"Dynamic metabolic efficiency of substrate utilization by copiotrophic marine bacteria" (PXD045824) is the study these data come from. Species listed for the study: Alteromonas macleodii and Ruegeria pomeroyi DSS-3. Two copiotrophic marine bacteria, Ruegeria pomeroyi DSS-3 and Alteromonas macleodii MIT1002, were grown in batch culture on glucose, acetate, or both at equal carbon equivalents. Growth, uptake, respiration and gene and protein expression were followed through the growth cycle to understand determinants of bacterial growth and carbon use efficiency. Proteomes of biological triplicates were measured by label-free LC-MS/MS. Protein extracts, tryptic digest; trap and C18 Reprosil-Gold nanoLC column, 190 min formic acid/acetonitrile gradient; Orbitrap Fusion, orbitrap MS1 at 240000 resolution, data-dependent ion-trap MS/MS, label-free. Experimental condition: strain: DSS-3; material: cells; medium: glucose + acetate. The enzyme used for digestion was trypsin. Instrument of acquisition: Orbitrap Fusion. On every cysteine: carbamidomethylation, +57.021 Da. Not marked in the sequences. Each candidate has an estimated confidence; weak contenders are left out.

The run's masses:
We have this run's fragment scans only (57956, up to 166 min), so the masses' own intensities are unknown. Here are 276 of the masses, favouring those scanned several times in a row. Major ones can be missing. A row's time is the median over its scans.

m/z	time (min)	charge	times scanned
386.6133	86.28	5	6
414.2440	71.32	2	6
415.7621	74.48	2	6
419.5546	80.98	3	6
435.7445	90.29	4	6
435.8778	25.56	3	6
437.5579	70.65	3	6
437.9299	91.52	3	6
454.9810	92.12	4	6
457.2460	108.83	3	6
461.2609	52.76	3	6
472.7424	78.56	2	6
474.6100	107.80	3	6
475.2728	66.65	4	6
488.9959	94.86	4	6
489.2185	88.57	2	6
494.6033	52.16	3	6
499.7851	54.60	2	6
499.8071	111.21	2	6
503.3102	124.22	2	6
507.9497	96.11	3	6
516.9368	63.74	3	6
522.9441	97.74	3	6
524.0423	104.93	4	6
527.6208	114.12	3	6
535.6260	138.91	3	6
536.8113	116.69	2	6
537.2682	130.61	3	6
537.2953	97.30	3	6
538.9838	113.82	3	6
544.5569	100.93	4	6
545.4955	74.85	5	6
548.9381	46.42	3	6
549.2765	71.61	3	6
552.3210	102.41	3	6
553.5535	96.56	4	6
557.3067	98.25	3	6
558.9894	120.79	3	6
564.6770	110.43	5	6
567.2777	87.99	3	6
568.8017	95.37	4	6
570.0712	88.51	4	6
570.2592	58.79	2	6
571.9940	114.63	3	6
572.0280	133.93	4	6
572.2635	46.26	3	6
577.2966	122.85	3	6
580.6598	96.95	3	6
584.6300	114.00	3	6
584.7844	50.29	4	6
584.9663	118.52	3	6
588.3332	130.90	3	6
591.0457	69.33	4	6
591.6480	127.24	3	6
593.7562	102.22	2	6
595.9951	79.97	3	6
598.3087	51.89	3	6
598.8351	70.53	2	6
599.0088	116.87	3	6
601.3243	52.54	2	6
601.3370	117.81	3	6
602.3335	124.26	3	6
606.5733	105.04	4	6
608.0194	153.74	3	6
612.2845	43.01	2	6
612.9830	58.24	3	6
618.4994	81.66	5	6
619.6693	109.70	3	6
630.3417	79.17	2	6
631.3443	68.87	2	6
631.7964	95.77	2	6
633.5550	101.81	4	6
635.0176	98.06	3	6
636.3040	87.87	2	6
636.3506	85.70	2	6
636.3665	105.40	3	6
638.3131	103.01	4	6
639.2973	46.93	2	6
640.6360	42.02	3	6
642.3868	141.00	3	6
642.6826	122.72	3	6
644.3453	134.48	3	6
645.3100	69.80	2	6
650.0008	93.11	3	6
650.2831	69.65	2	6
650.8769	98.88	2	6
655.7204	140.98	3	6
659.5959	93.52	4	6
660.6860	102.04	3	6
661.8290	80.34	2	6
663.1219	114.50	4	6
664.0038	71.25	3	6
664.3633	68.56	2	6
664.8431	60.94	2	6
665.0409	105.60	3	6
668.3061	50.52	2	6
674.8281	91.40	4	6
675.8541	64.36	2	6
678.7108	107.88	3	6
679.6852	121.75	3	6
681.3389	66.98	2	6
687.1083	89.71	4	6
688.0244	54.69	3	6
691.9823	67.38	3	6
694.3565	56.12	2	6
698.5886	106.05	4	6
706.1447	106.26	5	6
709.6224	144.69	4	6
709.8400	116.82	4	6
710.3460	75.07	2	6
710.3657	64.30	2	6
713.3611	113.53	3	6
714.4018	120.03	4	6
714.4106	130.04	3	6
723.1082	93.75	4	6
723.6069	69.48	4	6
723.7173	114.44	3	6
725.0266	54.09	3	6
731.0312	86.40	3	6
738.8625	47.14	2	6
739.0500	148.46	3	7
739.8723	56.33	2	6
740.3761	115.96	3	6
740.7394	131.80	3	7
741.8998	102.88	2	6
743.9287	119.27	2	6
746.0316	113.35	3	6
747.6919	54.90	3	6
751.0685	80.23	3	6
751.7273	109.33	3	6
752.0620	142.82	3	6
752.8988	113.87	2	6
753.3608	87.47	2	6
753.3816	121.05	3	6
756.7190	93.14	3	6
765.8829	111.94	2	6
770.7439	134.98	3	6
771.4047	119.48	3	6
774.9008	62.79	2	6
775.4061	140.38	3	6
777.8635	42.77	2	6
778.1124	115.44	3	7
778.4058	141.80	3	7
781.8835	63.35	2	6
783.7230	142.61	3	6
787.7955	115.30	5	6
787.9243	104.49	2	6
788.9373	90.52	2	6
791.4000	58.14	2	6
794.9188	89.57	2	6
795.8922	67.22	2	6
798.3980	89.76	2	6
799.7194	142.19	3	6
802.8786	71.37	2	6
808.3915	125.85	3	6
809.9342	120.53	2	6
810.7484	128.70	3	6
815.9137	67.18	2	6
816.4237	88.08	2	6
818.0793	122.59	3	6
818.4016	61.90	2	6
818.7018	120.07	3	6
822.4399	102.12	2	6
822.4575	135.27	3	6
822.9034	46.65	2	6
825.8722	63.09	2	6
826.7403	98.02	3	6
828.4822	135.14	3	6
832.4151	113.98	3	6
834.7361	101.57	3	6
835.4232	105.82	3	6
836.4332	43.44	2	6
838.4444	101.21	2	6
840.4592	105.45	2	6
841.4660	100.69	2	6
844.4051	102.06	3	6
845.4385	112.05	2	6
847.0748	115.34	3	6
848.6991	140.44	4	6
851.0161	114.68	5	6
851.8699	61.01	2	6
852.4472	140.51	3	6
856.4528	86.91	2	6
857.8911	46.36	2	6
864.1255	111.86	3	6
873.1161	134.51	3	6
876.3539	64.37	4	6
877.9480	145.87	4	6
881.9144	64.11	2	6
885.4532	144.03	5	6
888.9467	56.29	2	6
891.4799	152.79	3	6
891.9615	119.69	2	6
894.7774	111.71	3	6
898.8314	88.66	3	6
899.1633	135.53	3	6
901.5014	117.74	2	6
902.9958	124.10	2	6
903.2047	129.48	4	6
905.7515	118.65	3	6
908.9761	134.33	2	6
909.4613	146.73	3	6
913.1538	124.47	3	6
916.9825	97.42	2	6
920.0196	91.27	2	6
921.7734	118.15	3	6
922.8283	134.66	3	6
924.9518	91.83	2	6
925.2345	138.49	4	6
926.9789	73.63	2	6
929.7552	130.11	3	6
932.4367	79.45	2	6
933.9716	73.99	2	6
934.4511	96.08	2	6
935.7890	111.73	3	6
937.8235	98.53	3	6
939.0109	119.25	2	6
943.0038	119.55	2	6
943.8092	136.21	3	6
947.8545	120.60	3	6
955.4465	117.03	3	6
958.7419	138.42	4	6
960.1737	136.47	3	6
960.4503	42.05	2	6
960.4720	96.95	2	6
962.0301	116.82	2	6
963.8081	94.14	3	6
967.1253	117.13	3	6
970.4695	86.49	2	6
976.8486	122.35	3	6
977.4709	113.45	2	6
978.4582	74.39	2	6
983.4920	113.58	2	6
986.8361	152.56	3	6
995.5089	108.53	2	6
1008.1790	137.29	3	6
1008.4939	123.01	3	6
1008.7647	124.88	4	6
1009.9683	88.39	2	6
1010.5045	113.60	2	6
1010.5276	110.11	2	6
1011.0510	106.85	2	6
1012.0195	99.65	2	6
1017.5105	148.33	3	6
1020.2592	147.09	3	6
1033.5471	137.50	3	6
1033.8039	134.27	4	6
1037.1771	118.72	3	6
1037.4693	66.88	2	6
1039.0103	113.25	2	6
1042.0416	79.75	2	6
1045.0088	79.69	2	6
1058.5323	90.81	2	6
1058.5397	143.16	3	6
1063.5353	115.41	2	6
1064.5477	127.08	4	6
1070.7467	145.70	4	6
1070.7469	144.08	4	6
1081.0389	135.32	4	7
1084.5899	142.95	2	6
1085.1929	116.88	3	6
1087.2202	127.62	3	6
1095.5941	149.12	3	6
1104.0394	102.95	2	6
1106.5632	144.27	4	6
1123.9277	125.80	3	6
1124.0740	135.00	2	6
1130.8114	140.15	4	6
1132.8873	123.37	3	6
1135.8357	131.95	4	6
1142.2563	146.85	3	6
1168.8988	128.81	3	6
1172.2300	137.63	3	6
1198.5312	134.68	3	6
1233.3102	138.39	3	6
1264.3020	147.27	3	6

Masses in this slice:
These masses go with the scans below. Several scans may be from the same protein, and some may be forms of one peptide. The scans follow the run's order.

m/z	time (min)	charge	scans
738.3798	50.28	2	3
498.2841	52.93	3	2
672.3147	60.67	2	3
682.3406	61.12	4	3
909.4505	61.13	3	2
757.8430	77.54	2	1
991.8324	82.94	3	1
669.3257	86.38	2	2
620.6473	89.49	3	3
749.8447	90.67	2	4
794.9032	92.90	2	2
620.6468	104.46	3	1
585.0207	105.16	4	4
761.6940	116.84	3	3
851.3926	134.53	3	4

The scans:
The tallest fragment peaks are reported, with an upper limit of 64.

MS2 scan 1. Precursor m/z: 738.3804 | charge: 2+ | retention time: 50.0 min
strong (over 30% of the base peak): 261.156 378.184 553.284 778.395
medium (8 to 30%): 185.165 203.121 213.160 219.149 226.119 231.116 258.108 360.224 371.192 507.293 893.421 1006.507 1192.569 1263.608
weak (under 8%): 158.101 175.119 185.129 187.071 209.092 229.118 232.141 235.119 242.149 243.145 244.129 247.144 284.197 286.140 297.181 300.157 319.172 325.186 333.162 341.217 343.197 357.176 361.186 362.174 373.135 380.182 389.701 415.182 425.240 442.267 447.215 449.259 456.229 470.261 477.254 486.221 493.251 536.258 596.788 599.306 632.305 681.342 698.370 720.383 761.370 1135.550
Assignments:
175.119 y1
232.141 y2
319.172 y3
456.229 y4
553.284 y5
681.342 y6
778.395 y7
389.701 y7^2
893.421 y8
447.215 y8^2
1006.507 y9
1135.550 y10
1192.569 y11
596.788 y11^2
1263.608 y12
632.305 y12^2
213.160 b2
284.197 b3
341.217 b4
470.261 b5
698.370 b7
536.258 y5-17
761.370 y7-17
185.165 a2
442.267 a5
185.129 internal LA
187.071 internal GE
226.119 internal PQ
229.118 internal ID
235.119 internal PH
242.149 internal LAG
258.108 internal AGE
300.157 internal GEI
371.192 internal LAGE
415.182 internal GEID
ID: VLAGEIDPQPHSGR 0.99
Source protein: Xylose isomerase (xylA, Q5LV46)

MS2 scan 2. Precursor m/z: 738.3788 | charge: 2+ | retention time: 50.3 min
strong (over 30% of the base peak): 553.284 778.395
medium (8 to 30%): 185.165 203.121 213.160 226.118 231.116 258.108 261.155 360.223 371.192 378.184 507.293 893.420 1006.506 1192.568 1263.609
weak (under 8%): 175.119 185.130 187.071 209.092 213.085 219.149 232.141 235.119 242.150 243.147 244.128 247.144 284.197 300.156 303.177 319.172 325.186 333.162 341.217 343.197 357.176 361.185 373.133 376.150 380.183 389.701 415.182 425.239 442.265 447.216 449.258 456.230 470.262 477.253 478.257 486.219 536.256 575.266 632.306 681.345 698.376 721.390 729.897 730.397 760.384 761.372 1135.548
Same precursor as scan 1 and at about the same time. The peaks in common include scan 1's y7^2, y8, y8^2, y9, y10, y11, y12 and y12^2.
Assignments:
175.119 y1
232.141 y2
319.172 y3
456.230 y4
553.284 y5
681.345 y6
778.395 y7
389.701 y7^2
893.420 y8
447.216 y8^2
1006.506 y9
1135.548 y10
1192.568 y11
1263.609 y12
632.306 y12^2
213.160 b2
284.197 b3
341.217 b4
470.262 b5
698.376 b7
536.256 y5-17
760.384 y7-18
761.372 y7-17
185.165 a2
442.265 a5
185.130 internal LA
187.071 internal GE
213.085 internal DP
226.118 internal PQ
235.119 internal PH
242.150 internal LAG
258.108 internal AGE
300.156 internal GEI
371.192 internal LAGE
415.182 internal GEID
ID: VLAGEIDPQPHSGR 0.90
Source protein: Xylose isomerase (xylA, Q5LV46)

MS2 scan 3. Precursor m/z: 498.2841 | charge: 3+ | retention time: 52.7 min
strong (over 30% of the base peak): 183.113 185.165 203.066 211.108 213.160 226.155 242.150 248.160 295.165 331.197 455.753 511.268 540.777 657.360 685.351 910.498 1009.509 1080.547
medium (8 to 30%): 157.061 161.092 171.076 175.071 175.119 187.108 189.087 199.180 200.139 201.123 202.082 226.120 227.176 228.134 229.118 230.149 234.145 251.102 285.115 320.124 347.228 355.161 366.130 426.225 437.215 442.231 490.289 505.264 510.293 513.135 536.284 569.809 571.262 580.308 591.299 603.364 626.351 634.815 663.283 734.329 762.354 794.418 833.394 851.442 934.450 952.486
Assignments:
234.145 y2
331.197 y3
685.351 y6
910.498 y8
455.753 y8^2
569.809 y10^2
626.351 y11^2
242.150 b3
442.231 y4-18
511.268 y9-18^2
355.161 internal PQE
580.308 internal PKPQE
ID: GAILVEPKPQEPSK 0.90
Source protein: Xylose isomerase (xylA, Q5LV46)
Likely co-fragmented peptide: LNSTAGTGHFYVTK, 3+, precursor 499.25. Ions: b2 228.134, y2 248.160, y3 347.228, y4 510.293, y5 657.360, y6 794.418, y7 851.442, y8 952.486, y9 1009.509, y10 1080.547

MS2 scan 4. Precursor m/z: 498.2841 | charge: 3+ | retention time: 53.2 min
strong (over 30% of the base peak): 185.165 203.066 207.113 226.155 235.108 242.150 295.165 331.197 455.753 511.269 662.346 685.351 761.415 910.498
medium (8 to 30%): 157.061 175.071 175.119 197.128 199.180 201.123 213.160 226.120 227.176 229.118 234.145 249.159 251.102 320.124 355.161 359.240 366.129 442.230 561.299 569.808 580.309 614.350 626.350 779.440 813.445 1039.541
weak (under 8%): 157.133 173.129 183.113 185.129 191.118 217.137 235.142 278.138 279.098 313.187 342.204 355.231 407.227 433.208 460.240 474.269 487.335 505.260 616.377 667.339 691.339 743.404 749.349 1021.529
Same precursor as scan 3. Recurring here: scan 3's b3, y2, y3, y6, y8, y8^2, y10^2 and y11^2.
Assignments:
234.145 y2
331.197 y3
460.240 y4
685.351 y6
813.445 y7
407.227 y7^2
910.498 y8
455.753 y8^2
1039.541 y9
569.808 y10^2
626.350 y11^2
242.150 b3
355.231 b4
313.187 y3-18
442.230 y4-18
667.339 y6-18
1021.529 y9-18
511.269 y9-18^2
561.299 y10-17^2
342.204 internal LVE
355.161 internal PQE
580.309 internal PKPQE
ID: GAILVEPKPQEPSK 0.99
Source protein: Xylose isomerase (xylA, Q5LV46)
Likely co-fragmented peptide: AYVTSDALR, 2+, precursor 498.26. Ions: y1 175.119, b2 235.108, y3 359.240, y4 474.269, y6 662.346, y7 761.415

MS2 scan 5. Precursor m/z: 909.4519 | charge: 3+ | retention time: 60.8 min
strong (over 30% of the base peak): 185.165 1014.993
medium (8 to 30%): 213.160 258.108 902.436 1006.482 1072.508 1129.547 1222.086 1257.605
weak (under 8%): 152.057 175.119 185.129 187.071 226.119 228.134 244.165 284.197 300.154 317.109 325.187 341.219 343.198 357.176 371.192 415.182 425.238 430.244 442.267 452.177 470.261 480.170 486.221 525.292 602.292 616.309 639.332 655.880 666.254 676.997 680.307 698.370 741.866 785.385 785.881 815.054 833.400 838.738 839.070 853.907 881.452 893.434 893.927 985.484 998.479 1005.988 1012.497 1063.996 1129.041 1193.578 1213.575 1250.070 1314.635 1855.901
Relative to scan 1, the neutral mass is about 1250.59 Da heavier. Recurring here: scan 1's b2, b3, b4, b5, b7 and y1. Moved by the same mass, divided by the ion's charge: scan 1's y7^2 to 1014.993 (y17^2 here), y8^2 to 1072.508 (y18^2 here), y11^2 to 1222.086 (y21^2 here), y12^2 to 1257.605 (y22^2 here).
Assignments:
175.119 y1
525.292 y4
639.332 y5
881.452 y7
1012.497 y8
741.866 y12^2
785.385 y13^2
853.907 y14^2
902.436 y15^2
1014.993 y17^2
1072.508 y18^2
1129.041 y19^2
1193.578 y20^2
1222.086 y21^2
815.054 y21^3
1257.605 y22^2
838.738 y22^3
213.160 b2
284.197 b3
341.219 b4
470.261 b5
698.370 b7
893.434 y15-18^2
893.927 y15-17^2
1005.988 y17-18^2
1006.482 y17-17^2
1063.996 y18-17^2
1213.575 y21-17^2
185.165 a2
442.267 a5
185.129 internal LA
187.071 internal GE
226.119 internal PQ
258.108 internal QE
300.154 internal GEI
357.176 internal LEN
371.192 internal LAGE
415.182 internal GEID
785.881 y13^2 13C
839.070 y22^3 13C
1129.547 y19^2 13C
ID: VLAGEIDPQPHSGRQEMLENHVNR 0.99
Source protein: Xylose isomerase (xylA, Q5LV46)

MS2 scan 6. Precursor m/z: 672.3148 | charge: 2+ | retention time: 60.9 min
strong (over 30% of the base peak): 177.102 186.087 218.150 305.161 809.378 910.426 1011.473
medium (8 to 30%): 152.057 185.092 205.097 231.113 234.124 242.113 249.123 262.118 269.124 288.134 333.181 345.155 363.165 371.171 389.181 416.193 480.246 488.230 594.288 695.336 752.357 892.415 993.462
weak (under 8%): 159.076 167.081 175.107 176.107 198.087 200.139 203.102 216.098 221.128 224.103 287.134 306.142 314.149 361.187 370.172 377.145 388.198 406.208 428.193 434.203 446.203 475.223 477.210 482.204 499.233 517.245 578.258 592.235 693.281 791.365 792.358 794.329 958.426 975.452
Assignments:
218.150 y2
480.246 y4
594.288 y5
695.336 y6
752.357 y7
809.378 y8
910.426 y9
186.087 b3
434.203 b5
200.139 y2-18
791.365 y8-18
792.358 y8-17
892.415 y9-18
416.193 b5-18
517.245 b6-18
406.208 a5
159.076 internal TG
175.107 internal TT-28
177.102 internal GF-28
185.092 internal TT-18
198.087 internal TN-18
203.102 internal TT
205.097 internal GF
216.098 internal TN
221.128 internal FT-28
231.113 internal FT-18
234.124 internal NF-28
249.123 internal FT
262.118 internal NF
288.134 internal GFT-18
306.142 internal GFT
345.155 internal TNF-18
363.165 internal TNF
377.145 internal NFD
ID: AGGFTTGGTNFDAK 0.99
Source protein: Xylose isomerase (xylA, Q5LV46)

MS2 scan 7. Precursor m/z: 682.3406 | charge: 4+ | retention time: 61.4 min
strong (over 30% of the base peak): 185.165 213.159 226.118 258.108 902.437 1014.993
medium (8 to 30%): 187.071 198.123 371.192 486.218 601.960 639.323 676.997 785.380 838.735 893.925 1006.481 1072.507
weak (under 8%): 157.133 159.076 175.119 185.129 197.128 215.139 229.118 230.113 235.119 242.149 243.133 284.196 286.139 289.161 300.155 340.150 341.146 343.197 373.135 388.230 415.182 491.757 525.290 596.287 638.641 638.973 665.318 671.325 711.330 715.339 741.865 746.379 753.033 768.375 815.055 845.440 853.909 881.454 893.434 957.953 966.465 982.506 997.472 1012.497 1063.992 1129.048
Same neutral mass as scan 5, at another charge. Recurring here: that scan's y13^2, y14^2, y15^2, y17^2, y18^2, y19^2, y21^3 and y22^3.
Assignments:
175.119 y1
289.161 y2
388.230 y3
525.290 y4
768.375 y6
881.454 y7
1012.497 y8
741.865 y12^2
785.380 y13^2
853.909 y14^2
902.437 y15^2
601.960 y15^3
966.465 y16^2
1014.993 y17^2
676.997 y17^3
1072.507 y18^2
715.339 y18^3
1129.048 y19^2
753.033 y19^3
815.055 y21^3
838.735 y22^3
213.159 b2
284.196 b3
893.434 y15-18^2
893.925 y15-17^2
957.953 y16-17^2
1006.481 y17-17^2
1063.992 y18-17^2
185.165 a2
157.133 internal LA-28
159.076 internal GE-28
185.129 internal LA
187.071 internal GE
198.123 internal PQ-28
215.139 internal EI-28
226.118 internal PQ
229.118 internal ID
230.113 internal QE-28
235.119 internal PH
242.149 internal LAG
243.133 internal EI
258.108 internal QE
300.155 internal GEI
341.146 internal DPQ
371.192 internal LAGE
415.182 internal GEID
ID: VLAGEIDPQPHSGRQEMLENHVNR 0.99
Source protein: Xylose isomerase (xylA, Q5LV46)

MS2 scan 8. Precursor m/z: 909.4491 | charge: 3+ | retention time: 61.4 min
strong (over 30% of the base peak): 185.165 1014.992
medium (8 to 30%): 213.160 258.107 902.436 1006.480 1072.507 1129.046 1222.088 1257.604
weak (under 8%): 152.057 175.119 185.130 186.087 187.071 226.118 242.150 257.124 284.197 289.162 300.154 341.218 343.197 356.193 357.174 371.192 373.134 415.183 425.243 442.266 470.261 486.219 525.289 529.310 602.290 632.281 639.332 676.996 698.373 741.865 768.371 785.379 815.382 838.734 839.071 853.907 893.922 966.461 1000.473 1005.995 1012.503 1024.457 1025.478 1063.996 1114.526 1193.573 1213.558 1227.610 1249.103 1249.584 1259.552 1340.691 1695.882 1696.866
The same neutral mass as scan 7, in a different charge state and at about the same time. Shared peaks include that scan's y13^2, y14^2, y15^2, y16^2, y17^2, y18^2, y19^2 and y22^3.
Assignments:
175.119 y1
289.162 y2
525.289 y4
639.332 y5
768.371 y6
1012.503 y8
741.865 y12^2
785.379 y13^2
853.907 y14^2
902.436 y15^2
966.461 y16^2
1014.992 y17^2
1072.507 y18^2
1129.046 y19^2
1193.573 y20^2
1222.088 y21^2
1257.604 y22^2
838.734 y22^3
213.160 b2
284.197 b3
341.218 b4
470.261 b5
698.373 b7
893.922 y15-17^2
1005.995 y17-18^2
1006.480 y17-17^2
1063.996 y18-17^2
1213.558 y21-17^2
1227.610 b12-17
185.165 a2
442.266 a5
185.130 internal LA
187.071 internal GE
226.118 internal PQ
242.150 internal LAG
258.107 internal QE
300.154 internal GEI
357.174 internal LEN
371.192 internal LAGE
415.183 internal GEID
839.071 y22^3 13C
ID: VLAGEIDPQPHSGRQEMLENHVNR 0.99
Source protein: Xylose isomerase (xylA, Q5LV46)

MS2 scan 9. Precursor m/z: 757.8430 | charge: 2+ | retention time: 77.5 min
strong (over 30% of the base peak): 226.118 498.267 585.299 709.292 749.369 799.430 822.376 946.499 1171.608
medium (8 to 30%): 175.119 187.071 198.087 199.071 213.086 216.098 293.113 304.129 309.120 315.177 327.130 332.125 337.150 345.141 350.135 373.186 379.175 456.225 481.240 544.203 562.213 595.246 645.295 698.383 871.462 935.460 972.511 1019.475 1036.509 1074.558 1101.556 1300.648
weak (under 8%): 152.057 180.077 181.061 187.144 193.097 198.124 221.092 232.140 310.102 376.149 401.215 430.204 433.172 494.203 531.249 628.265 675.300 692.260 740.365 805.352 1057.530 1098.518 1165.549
Assignments:
175.119 y1
232.140 y2
379.175 y3
494.203 y4
595.246 y5
709.292 y6
822.376 y7
935.460 y8
1036.509 y9
1165.549 y10
187.071 b2
350.135 b3
315.177 y3-64
430.204 y4-64
531.249 y5-64
645.295 y6-64
692.260 y6-17
805.352 y7-17
871.462 y8-64
972.511 y9-64
1019.475 y9-17
1101.556 y10-64
332.125 b3-18
562.213 b5-18
675.300 b6-18
ID: EGYETLLNTDM[Oxidation]GR 0.99
Source protein: Xylose isomerase (xylA, Q5LV46)
Likely co-fragmented peptide: QSEPQFTLSPPER, 2+, precursor 758.37. Ions: b2 216.098, b3 345.141, y3 401.215, y4 498.267, y5 585.299, y6 698.383, y7 799.430, y8 946.499, y9 1074.558, y10 1171.608, y11 1300.648

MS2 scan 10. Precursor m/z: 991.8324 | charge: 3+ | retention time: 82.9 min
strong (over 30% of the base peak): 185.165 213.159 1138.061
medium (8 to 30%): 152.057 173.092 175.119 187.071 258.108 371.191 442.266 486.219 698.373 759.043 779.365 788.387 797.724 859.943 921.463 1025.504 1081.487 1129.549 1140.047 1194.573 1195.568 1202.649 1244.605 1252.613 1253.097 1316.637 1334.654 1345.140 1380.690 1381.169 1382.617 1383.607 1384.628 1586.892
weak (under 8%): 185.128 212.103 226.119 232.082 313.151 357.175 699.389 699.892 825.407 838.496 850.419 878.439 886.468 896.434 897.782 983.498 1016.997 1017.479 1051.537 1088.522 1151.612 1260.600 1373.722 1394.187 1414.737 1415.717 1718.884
Assignments:
1025.504 y17^2
1138.061 y19^2
1195.568 y20^2
1316.637 y22^2
1345.140 y23^2
1380.690 y24^2
213.159 b2
698.373 b7
1244.605 b12
1016.997 y17-17^2
1129.549 y19-17^2
185.165 a2
258.108 internal AGE
357.175 internal LEN
371.191 internal LAGE
ID: VLAGEIDPQPHSGRQEMLENHVNRFV picked at isotope +1 0.90
Source protein: Xylose isomerase (xylA, Q5LV46)

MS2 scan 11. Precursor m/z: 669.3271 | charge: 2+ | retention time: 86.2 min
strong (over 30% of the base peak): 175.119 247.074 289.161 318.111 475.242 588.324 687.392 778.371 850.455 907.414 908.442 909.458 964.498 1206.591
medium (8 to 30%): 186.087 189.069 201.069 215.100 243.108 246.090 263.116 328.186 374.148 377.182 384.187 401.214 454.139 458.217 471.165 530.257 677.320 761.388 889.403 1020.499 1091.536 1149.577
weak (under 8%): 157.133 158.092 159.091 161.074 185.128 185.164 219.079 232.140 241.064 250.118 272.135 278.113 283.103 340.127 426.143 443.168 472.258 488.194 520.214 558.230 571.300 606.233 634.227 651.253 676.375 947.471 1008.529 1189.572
Assignments:
175.119 y1
232.140 y2
289.161 y3
475.242 y4
588.324 y5
687.392 y6
850.455 y7
964.498 y8
1149.577 y10
1206.591 y11
189.069 b2
246.090 b3
374.148 b4
488.194 b5
651.253 b6
158.092 y1-17
272.135 y3-17
458.217 y4-17
571.300 y5-17
947.471 y8-17
1189.572 y11-17
471.165 b5-17
634.227 b6-17
161.074 a2
186.087 internal GQ
243.108 internal QN
250.118 internal NY-28
278.113 internal NY
377.182 internal NYV
159.091 immonium W
ID: MGGQNYVLWGGR 0.99
Source protein: Xylose isomerase (xylA, Q5LV46)

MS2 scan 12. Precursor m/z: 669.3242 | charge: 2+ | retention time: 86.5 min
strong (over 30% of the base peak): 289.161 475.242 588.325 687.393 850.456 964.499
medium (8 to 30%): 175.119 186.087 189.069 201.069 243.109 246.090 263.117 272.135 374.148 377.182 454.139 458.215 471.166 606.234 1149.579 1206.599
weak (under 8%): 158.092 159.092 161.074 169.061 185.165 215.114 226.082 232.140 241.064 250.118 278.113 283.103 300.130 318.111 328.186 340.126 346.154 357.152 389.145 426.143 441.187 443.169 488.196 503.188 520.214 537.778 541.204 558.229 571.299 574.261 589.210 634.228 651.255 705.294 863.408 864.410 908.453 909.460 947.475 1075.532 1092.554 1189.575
Same precursor as scan 11 and at about the same time. Shared peaks include scan 11's y3, y4, y5, y6, y7, y8, y10 and y11.
Assignments:
175.119 y1
232.140 y2
289.161 y3
475.242 y4
588.325 y5
687.393 y6
850.456 y7
964.499 y8
1092.554 y9
1149.579 y10
1206.599 y11
189.069 b2
246.090 b3
374.148 b4
488.196 b5
651.255 b6
863.408 b8
158.092 y1-17
215.114 y2-17
272.135 y3-17
458.215 y4-17
571.299 y5-17
947.475 y8-17
1075.532 y9-17
1189.575 y11-17
471.166 b5-17
634.228 b6-17
161.074 a2
346.154 a4
186.087 internal GQ
243.109 internal QN
250.118 internal NY-28
278.113 internal NY
300.130 internal GQN
357.152 internal GGQN
377.182 internal NYV
159.092 immonium W
ID: MGGQNYVLWGGR 0.99
Source protein: Xylose isomerase (xylA, Q5LV46)

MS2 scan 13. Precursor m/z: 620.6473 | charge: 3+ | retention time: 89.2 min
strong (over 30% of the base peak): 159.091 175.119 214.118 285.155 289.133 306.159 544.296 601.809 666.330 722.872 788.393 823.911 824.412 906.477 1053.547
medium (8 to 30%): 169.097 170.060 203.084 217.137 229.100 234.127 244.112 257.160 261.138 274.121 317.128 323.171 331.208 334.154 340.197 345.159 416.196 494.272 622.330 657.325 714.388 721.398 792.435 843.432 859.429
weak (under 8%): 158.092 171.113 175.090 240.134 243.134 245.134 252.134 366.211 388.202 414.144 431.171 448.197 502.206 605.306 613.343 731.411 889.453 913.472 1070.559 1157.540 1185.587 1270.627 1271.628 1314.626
Assignments:
175.119 y1
731.411 y6
366.211 y6^2
544.296 y10^2
601.809 y11^2
666.330 y12^2
722.872 y13^2
788.393 y14^2
823.911 y15^2
859.429 y16^2
214.118 b3
285.155 b4
416.196 b5
158.092 y1-17
613.343 y5-17
714.388 y6-17
843.432 y7-17
1070.559 y10-17
1185.587 y11-17
1314.626 y12-17
657.325 y12-18^2
257.160 a4
388.202 a5
171.113 internal GL
175.090 internal AM-28
203.084 internal AM
243.134 internal IE
274.121 internal AAM
345.159 internal AAAM
824.412 y15^2 13C
ID: AAAAMIEDGGLETALRDR 0.99
Source protein: Xylose isomerase (xylA, Q5LV46)
Likely co-fragmented peptide: WFNAVQYGVR, 2+, precursor 620.32. Ions: y3 331.208, b2 334.154, b3 448.197, y4 494.272, y5 622.330, y6 721.398, y7 792.435, y8 906.477, y9 1053.547

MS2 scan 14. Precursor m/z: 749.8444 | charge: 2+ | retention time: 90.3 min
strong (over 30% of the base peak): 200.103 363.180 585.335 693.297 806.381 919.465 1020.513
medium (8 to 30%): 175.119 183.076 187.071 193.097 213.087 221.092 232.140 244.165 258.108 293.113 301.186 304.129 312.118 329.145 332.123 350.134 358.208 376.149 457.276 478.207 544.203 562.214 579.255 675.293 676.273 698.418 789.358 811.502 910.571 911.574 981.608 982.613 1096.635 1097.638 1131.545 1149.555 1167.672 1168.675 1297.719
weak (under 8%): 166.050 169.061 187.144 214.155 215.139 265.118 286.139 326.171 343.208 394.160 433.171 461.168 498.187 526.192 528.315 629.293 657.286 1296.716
Against scan 9, this peptide measures about 16.00 Da lighter. Recurring here: that scan's b2, b3, y1 and y2. Moved by the same mass: scan 9's y3 to 363.180, y4 to 478.207, y5 to 579.255, y8 to 919.465, y9 to 1020.513.
Assignments:
175.119 y1
232.140 y2
363.180 y3
478.207 y4
579.255 y5
919.465 y8
1020.513 y9
1149.555 y10
187.071 b2
350.134 b3
676.273 y6-17
789.358 y7-17
1131.545 y10-18
169.061 b2-18
332.123 b3-18
461.168 b4-18
562.214 b5-18
675.293 b6-18
187.144 internal TL-28
193.097 internal GY-28
215.139 internal TL
221.092 internal GY
265.118 internal YE-28
293.113 internal YE
376.149 internal YET-18
394.160 internal YET
ID: EGYETLLNTDMGR 0.99
Source protein: Xylose isomerase (xylA, Q5LV46)
Likely co-fragmented peptide: AQEADAVLLGAVGGPK, 2+, precursor 748.41. Ions: b2 200.103, y2 244.165, y3 301.186, b3 329.145, y4 358.208, y5 457.276, y6 528.315, y7 585.335, y8 698.418, y9 811.502, y10 910.571, y11 981.608, y12 1096.635, y13 1167.672, y14 1296.716

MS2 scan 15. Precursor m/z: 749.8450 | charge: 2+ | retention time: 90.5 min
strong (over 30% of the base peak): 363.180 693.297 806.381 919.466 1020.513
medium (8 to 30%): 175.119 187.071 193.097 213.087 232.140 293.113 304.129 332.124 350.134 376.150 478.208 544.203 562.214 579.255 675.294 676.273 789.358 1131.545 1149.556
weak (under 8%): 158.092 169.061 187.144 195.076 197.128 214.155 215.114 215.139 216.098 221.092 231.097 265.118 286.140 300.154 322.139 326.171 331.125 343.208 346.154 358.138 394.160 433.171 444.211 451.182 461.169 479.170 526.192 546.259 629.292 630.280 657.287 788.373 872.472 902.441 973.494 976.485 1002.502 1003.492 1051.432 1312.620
Same precursor as scan 14 and at about the same time. The peaks in common include that scan's y1, y2, y3, y4, y5, y8, y9 and y10.
Assignments:
175.119 y1
232.140 y2
363.180 y3
478.208 y4
579.255 y5
919.466 y8
1020.513 y9
1149.556 y10
1312.620 y11
187.071 b2
350.134 b3
158.092 y1-17
215.114 y2-17
346.154 y3-17
676.273 y6-17
789.358 y7-17
1002.502 y9-18
1131.545 y10-18
169.061 b2-18
332.124 b3-18
461.169 b4-18
562.214 b5-18
675.294 b6-18
322.139 a3
187.144 internal TL-28
193.097 internal GY-28
197.128 internal TL-18
213.087 internal ET-18
215.139 internal TL
216.098 internal NT
221.092 internal GY
231.097 internal ET
265.118 internal YE-28
293.113 internal YE
331.125 internal NTD
376.150 internal YET-18
394.160 internal YET
444.211 internal LNTD
451.182 internal GYET
ID: EGYETLLNTDMGR 0.99
Source protein: Xylose isomerase (xylA, Q5LV46)

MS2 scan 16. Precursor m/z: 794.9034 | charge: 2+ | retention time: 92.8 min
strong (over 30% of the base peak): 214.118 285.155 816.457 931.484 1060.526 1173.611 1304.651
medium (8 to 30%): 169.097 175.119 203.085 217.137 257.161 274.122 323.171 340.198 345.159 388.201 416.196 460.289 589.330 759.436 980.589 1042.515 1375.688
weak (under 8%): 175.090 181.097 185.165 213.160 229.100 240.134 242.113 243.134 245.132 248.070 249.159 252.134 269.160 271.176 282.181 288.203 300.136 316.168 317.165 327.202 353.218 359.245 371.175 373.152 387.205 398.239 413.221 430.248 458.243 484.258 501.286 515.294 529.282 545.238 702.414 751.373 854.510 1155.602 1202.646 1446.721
Against scan 13, the neutral mass is about 271.13 Da lighter. Shared peaks include scan 13's b3, b4, b5 and y1. Shifted by that mass: scan 13's y6 to 460.289 (y4 here).
Assignments:
175.119 y1
288.203 y2
460.289 y4
589.330 y5
702.414 y6
759.436 y7
816.457 y8
931.484 y9
1060.526 y10
1173.611 y11
1304.651 y12
1375.688 y13
1446.721 y14
214.118 b3
285.155 b4
416.196 b5
529.282 b6
271.176 y2-17
1042.515 y10-18
1155.602 y11-18
257.161 a4
388.201 a5
501.286 a6
175.090 internal AM-28
203.085 internal AM
217.137 internal MI-28
243.134 internal IE
245.132 internal MI
274.122 internal AAM
316.168 internal AMI
345.159 internal AAAM
387.205 internal AAMI
ID: AAAAMIEDGGLETALR 0.99
Source protein: Xylose isomerase (xylA, Q5LV46)

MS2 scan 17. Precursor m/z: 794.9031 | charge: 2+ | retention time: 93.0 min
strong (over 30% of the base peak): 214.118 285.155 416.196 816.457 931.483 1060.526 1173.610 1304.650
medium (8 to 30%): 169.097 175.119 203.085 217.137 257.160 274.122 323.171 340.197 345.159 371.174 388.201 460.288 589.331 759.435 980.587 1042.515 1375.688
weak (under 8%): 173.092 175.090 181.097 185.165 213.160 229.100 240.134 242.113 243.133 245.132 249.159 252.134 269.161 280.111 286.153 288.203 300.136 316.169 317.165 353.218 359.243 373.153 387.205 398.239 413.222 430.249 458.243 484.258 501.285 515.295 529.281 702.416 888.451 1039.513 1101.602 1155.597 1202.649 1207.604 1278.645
The same precursor as scan 16 and at about the same time. Shared peaks include scan 16's y6, y7, y8, y9, y10, y11, y12 and y13.
Assignments:
175.119 y1
288.203 y2
359.243 y3
460.288 y4
589.331 y5
702.416 y6
759.435 y7
816.457 y8
931.483 y9
1060.526 y10
1173.610 y11
1304.650 y12
1375.688 y13
214.118 b3
285.155 b4
416.196 b5
529.281 b6
1042.515 y10-18
1155.597 y11-18
257.160 a4
388.201 a5
501.285 a6
173.092 internal TA
175.090 internal AM-28
203.085 internal AM
217.137 internal MI-28
243.133 internal IE
245.132 internal MI
274.122 internal AAM
316.169 internal AMI
345.159 internal AAAM
387.205 internal AAMI
ID: AAAAMIEDGGLETALR 0.99
Source protein: Xylose isomerase (xylA, Q5LV46)

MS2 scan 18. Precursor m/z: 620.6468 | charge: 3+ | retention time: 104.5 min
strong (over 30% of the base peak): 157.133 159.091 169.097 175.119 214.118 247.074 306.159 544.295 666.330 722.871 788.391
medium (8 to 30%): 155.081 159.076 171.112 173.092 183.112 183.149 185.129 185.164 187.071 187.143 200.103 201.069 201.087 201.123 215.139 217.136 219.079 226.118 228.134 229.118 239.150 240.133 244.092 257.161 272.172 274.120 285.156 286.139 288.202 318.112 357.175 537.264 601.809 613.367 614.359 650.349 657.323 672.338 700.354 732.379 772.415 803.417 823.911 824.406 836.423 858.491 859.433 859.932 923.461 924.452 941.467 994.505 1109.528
Same precursor as scan 13, but 15 min later. Shared peaks include that scan's y1, y10^2, y11^2, y12^2, y13^2, y14^2, y15^2 and y16^2.
Assignments:
175.119 y1
544.295 y10^2
601.809 y11^2
666.330 y12^2
722.871 y13^2
788.391 y14^2
823.911 y15^2
859.433 y16^2
214.118 b3
285.156 b4
657.323 y12-18^2
257.161 a4
228.134 internal GGL
274.120 internal AAM
357.175 internal GGLE
824.406 y15^2 13C
859.932 y16^2 13C
ID: AAAAMIEDGGLETALRDR 0.90
Source protein: Xylose isomerase (xylA, Q5LV46)
Likely co-fragmented peptide: MDASWIDQFK, 2+, precursor 620.79. Ions: b2 247.074, b3 318.112, y4 537.264, y5 650.349, y6 836.423, y7 923.461, y9 1109.528

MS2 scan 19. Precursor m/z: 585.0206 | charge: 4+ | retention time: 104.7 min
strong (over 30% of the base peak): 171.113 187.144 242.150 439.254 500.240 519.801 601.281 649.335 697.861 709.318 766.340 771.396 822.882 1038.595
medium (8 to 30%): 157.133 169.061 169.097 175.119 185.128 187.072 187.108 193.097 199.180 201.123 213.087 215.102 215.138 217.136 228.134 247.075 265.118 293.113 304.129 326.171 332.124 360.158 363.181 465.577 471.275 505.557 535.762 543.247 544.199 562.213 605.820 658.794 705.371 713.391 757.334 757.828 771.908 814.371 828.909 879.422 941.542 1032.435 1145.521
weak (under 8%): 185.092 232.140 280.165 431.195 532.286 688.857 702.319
Compared with scan 15, this peptide measures about 838.38 Da heavier. Recurring here: that scan's b2, y1, y2 and y3.
Assignments:
175.119 y1
232.140 y2
363.181 y3
500.240 y4
535.762 y9^2
601.281 y10^2
658.794 y11^2
709.318 y12^2
766.340 y13^2
822.882 y14^2
879.422 y15^2
187.072 b2
757.334 y13-18^2
757.828 y13-17^2
814.371 y14-17^2
169.061 b2-18
332.124 b3-18
562.213 b5-18
ID: EGYETLLNTDMGRELDHMGR 0.99
Source protein: Xylose isomerase (xylA, Q5LV46)

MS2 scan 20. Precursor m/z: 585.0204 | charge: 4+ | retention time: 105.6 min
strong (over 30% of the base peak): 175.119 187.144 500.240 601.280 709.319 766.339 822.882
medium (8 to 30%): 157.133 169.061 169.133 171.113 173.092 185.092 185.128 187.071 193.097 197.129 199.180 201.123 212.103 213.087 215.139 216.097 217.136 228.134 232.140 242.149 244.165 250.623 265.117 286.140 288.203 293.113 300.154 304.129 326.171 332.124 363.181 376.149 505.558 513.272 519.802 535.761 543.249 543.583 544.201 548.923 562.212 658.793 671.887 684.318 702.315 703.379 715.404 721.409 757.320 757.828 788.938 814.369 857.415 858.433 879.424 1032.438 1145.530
Same precursor as scan 19. Recurring here: that scan's y4, y9^2, y10^2, y11^2, y12^2, y13^2, y14^2 and y15^2.
Assignments:
175.119 y1
232.140 y2
363.181 y3
500.240 y4
250.623 y4^2
535.761 y9^2
601.280 y10^2
658.793 y11^2
709.319 y12^2
766.339 y13^2
822.882 y14^2
548.923 y14^3
879.424 y15^2
187.071 b2
757.828 y13-17^2
814.369 y14-17^2
169.061 b2-18
332.124 b3-18
562.212 b5-18
187.144 internal TL-28
197.129 internal TL-18
215.139 internal TL
216.097 internal NT
228.134 internal LN
265.117 internal YE-28
293.113 internal YE
ID: EGYETLLNTDMGRELDHMGR 0.99
Source protein: Xylose isomerase (xylA, Q5LV46)

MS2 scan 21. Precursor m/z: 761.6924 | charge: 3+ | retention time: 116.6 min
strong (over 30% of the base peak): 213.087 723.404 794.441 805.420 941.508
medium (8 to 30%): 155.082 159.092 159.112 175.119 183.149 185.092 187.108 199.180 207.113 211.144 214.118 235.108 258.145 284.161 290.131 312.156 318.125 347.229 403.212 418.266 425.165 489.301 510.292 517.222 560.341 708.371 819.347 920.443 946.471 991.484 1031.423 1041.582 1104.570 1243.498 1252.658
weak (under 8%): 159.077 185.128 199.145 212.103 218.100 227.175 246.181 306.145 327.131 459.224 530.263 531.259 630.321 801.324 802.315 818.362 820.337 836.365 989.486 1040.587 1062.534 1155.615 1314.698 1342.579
Assignments:
246.181 y2
347.229 y3
418.266 y4
489.301 y5
560.341 y6
723.404 y7
794.441 y8
941.508 y9
1040.587 y10
1155.615 y11
1252.658 y12
318.125 b2
517.222 b5
819.347 b8
1031.423 b10
1243.498 b12
1342.579 b13
802.315 b8-17
290.131 a2
214.118 internal AAA
306.145 internal AYA
312.156 internal PDV
327.131 internal NPD
425.165 internal PDPD
459.224 internal PDVF
530.263 internal PDVFA
159.092 immonium W
1041.582 y10 13C
ID: WMAGASTNPDPDVFAYAAATVK 0.90
Source protein: Xylose isomerase (xylA, Q5LV46)

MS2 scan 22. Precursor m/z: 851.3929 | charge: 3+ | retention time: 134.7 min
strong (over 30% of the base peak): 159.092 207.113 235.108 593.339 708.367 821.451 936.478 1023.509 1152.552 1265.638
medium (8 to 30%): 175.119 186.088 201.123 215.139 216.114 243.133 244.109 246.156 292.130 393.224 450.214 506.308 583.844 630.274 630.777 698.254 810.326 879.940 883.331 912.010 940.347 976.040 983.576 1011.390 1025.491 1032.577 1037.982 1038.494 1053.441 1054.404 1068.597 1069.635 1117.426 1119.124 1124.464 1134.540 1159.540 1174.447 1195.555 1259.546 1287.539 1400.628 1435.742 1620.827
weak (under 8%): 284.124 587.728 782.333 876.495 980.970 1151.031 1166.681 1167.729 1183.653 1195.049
Assignments:
175.119 y1
246.156 y2
393.224 y3
506.308 y4
593.339 y5
708.367 y6
821.451 y7
936.478 y8
1023.509 y9
1152.552 y10
1265.638 y11
1435.742 y13
1620.827 y15
1037.982 y19^2
1159.540 y21^2
1195.049 y22^2
235.108 b2
292.130 b3
1117.426 b10
1174.447 b11
587.728 b11^2
1287.539 b12
1400.628 b13
1134.540 y10-18
1151.031 y21-17^2
207.113 a2
1259.546 a12
186.088 internal GQ
201.123 internal SL
215.139 internal LE-28
216.114 internal GW-28
243.133 internal LE
244.109 internal GW
159.092 immonium W
1195.555 y22^2 13C
ID: YAGWDSDHGQGILESDLDSLFAR 0.99
Source protein: Xylose isomerase (xylA, Q5LV46)

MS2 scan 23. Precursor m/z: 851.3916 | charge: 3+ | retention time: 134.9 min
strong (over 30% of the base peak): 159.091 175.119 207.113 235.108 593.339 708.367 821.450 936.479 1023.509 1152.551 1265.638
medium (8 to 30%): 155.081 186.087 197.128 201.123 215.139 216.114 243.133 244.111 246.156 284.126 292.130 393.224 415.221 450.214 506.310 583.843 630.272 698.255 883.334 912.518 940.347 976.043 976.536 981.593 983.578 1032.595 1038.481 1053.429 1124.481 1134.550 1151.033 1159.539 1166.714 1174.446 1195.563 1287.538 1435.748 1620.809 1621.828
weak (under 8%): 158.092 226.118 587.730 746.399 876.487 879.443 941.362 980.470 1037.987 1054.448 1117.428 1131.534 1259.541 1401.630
The same precursor as scan 22 and at about the same time. Recurring here: scan 22's y8, y9, y10, y11, y13, y15, y19^2 and y21^2.
Assignments:
175.119 y1
246.156 y2
393.224 y3
506.310 y4
593.339 y5
708.367 y6
821.450 y7
936.479 y8
1023.509 y9
1152.551 y10
1265.638 y11
1435.748 y13
1620.809 y15
879.443 y16^2
980.470 y18^2
1037.987 y19^2
1159.539 y21^2
235.108 b2
292.130 b3
1117.428 b10
1174.446 b11
587.730 b11^2
1287.538 b12
158.092 y1-17
1134.550 y10-18
1151.033 y21-17^2
207.113 a2
1259.541 a12
186.087 internal GQ
201.123 internal SL
215.139 internal LE-28
243.133 internal LE
159.091 immonium W
1038.481 y19^2 13C
ID: YAGWDSDHGQGILESDLDSLFAR 0.99
Source protein: Xylose isomerase (xylA, Q5LV46)

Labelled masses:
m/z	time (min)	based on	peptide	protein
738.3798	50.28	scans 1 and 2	VLAGEIDPQPHSGR	xylA
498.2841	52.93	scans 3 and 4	GAILVEPKPQEPSK	xylA
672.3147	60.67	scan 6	AGGFTTGGTNFDAK	xylA
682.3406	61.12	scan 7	VLAGEIDPQPHSGRQEMLENHVNR	xylA
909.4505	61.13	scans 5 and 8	VLAGEIDPQPHSGRQEMLENHVNR	xylA
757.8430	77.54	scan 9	EGYETLLNTDM[Oxidation]GR	xylA
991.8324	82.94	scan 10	VLAGEIDPQPHSGRQEMLENHVNRFV picked at isotope +1	xylA
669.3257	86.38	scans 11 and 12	MGGQNYVLWGGR	xylA
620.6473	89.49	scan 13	AAAAMIEDGGLETALRDR	xylA
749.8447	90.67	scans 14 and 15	EGYETLLNTDMGR	xylA
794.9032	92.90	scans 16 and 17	AAAAMIEDGGLETALR	xylA
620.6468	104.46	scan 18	AAAAMIEDGGLETALRDR	xylA
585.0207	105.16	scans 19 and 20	EGYETLLNTDMGRELDHMGR	xylA
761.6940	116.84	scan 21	WMAGASTNPDPDVFAYAAATVK	xylA
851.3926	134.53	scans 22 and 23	YAGWDSDHGQGILESDLDSLFAR	xylA

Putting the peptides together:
- Scans 1, 2, 3, 4, 5, 6, 7, 8, 9, 10, 11, 12, 13, 14, 15, 16, 17, 18, 19, 20, 21, 22 and 23: 12 peptides of Xylose isomerase (xylA, Q5LV46). These scans cover residues 149-170, 179-210, 226-239, 327-340 and 368-434 of its 434 residues.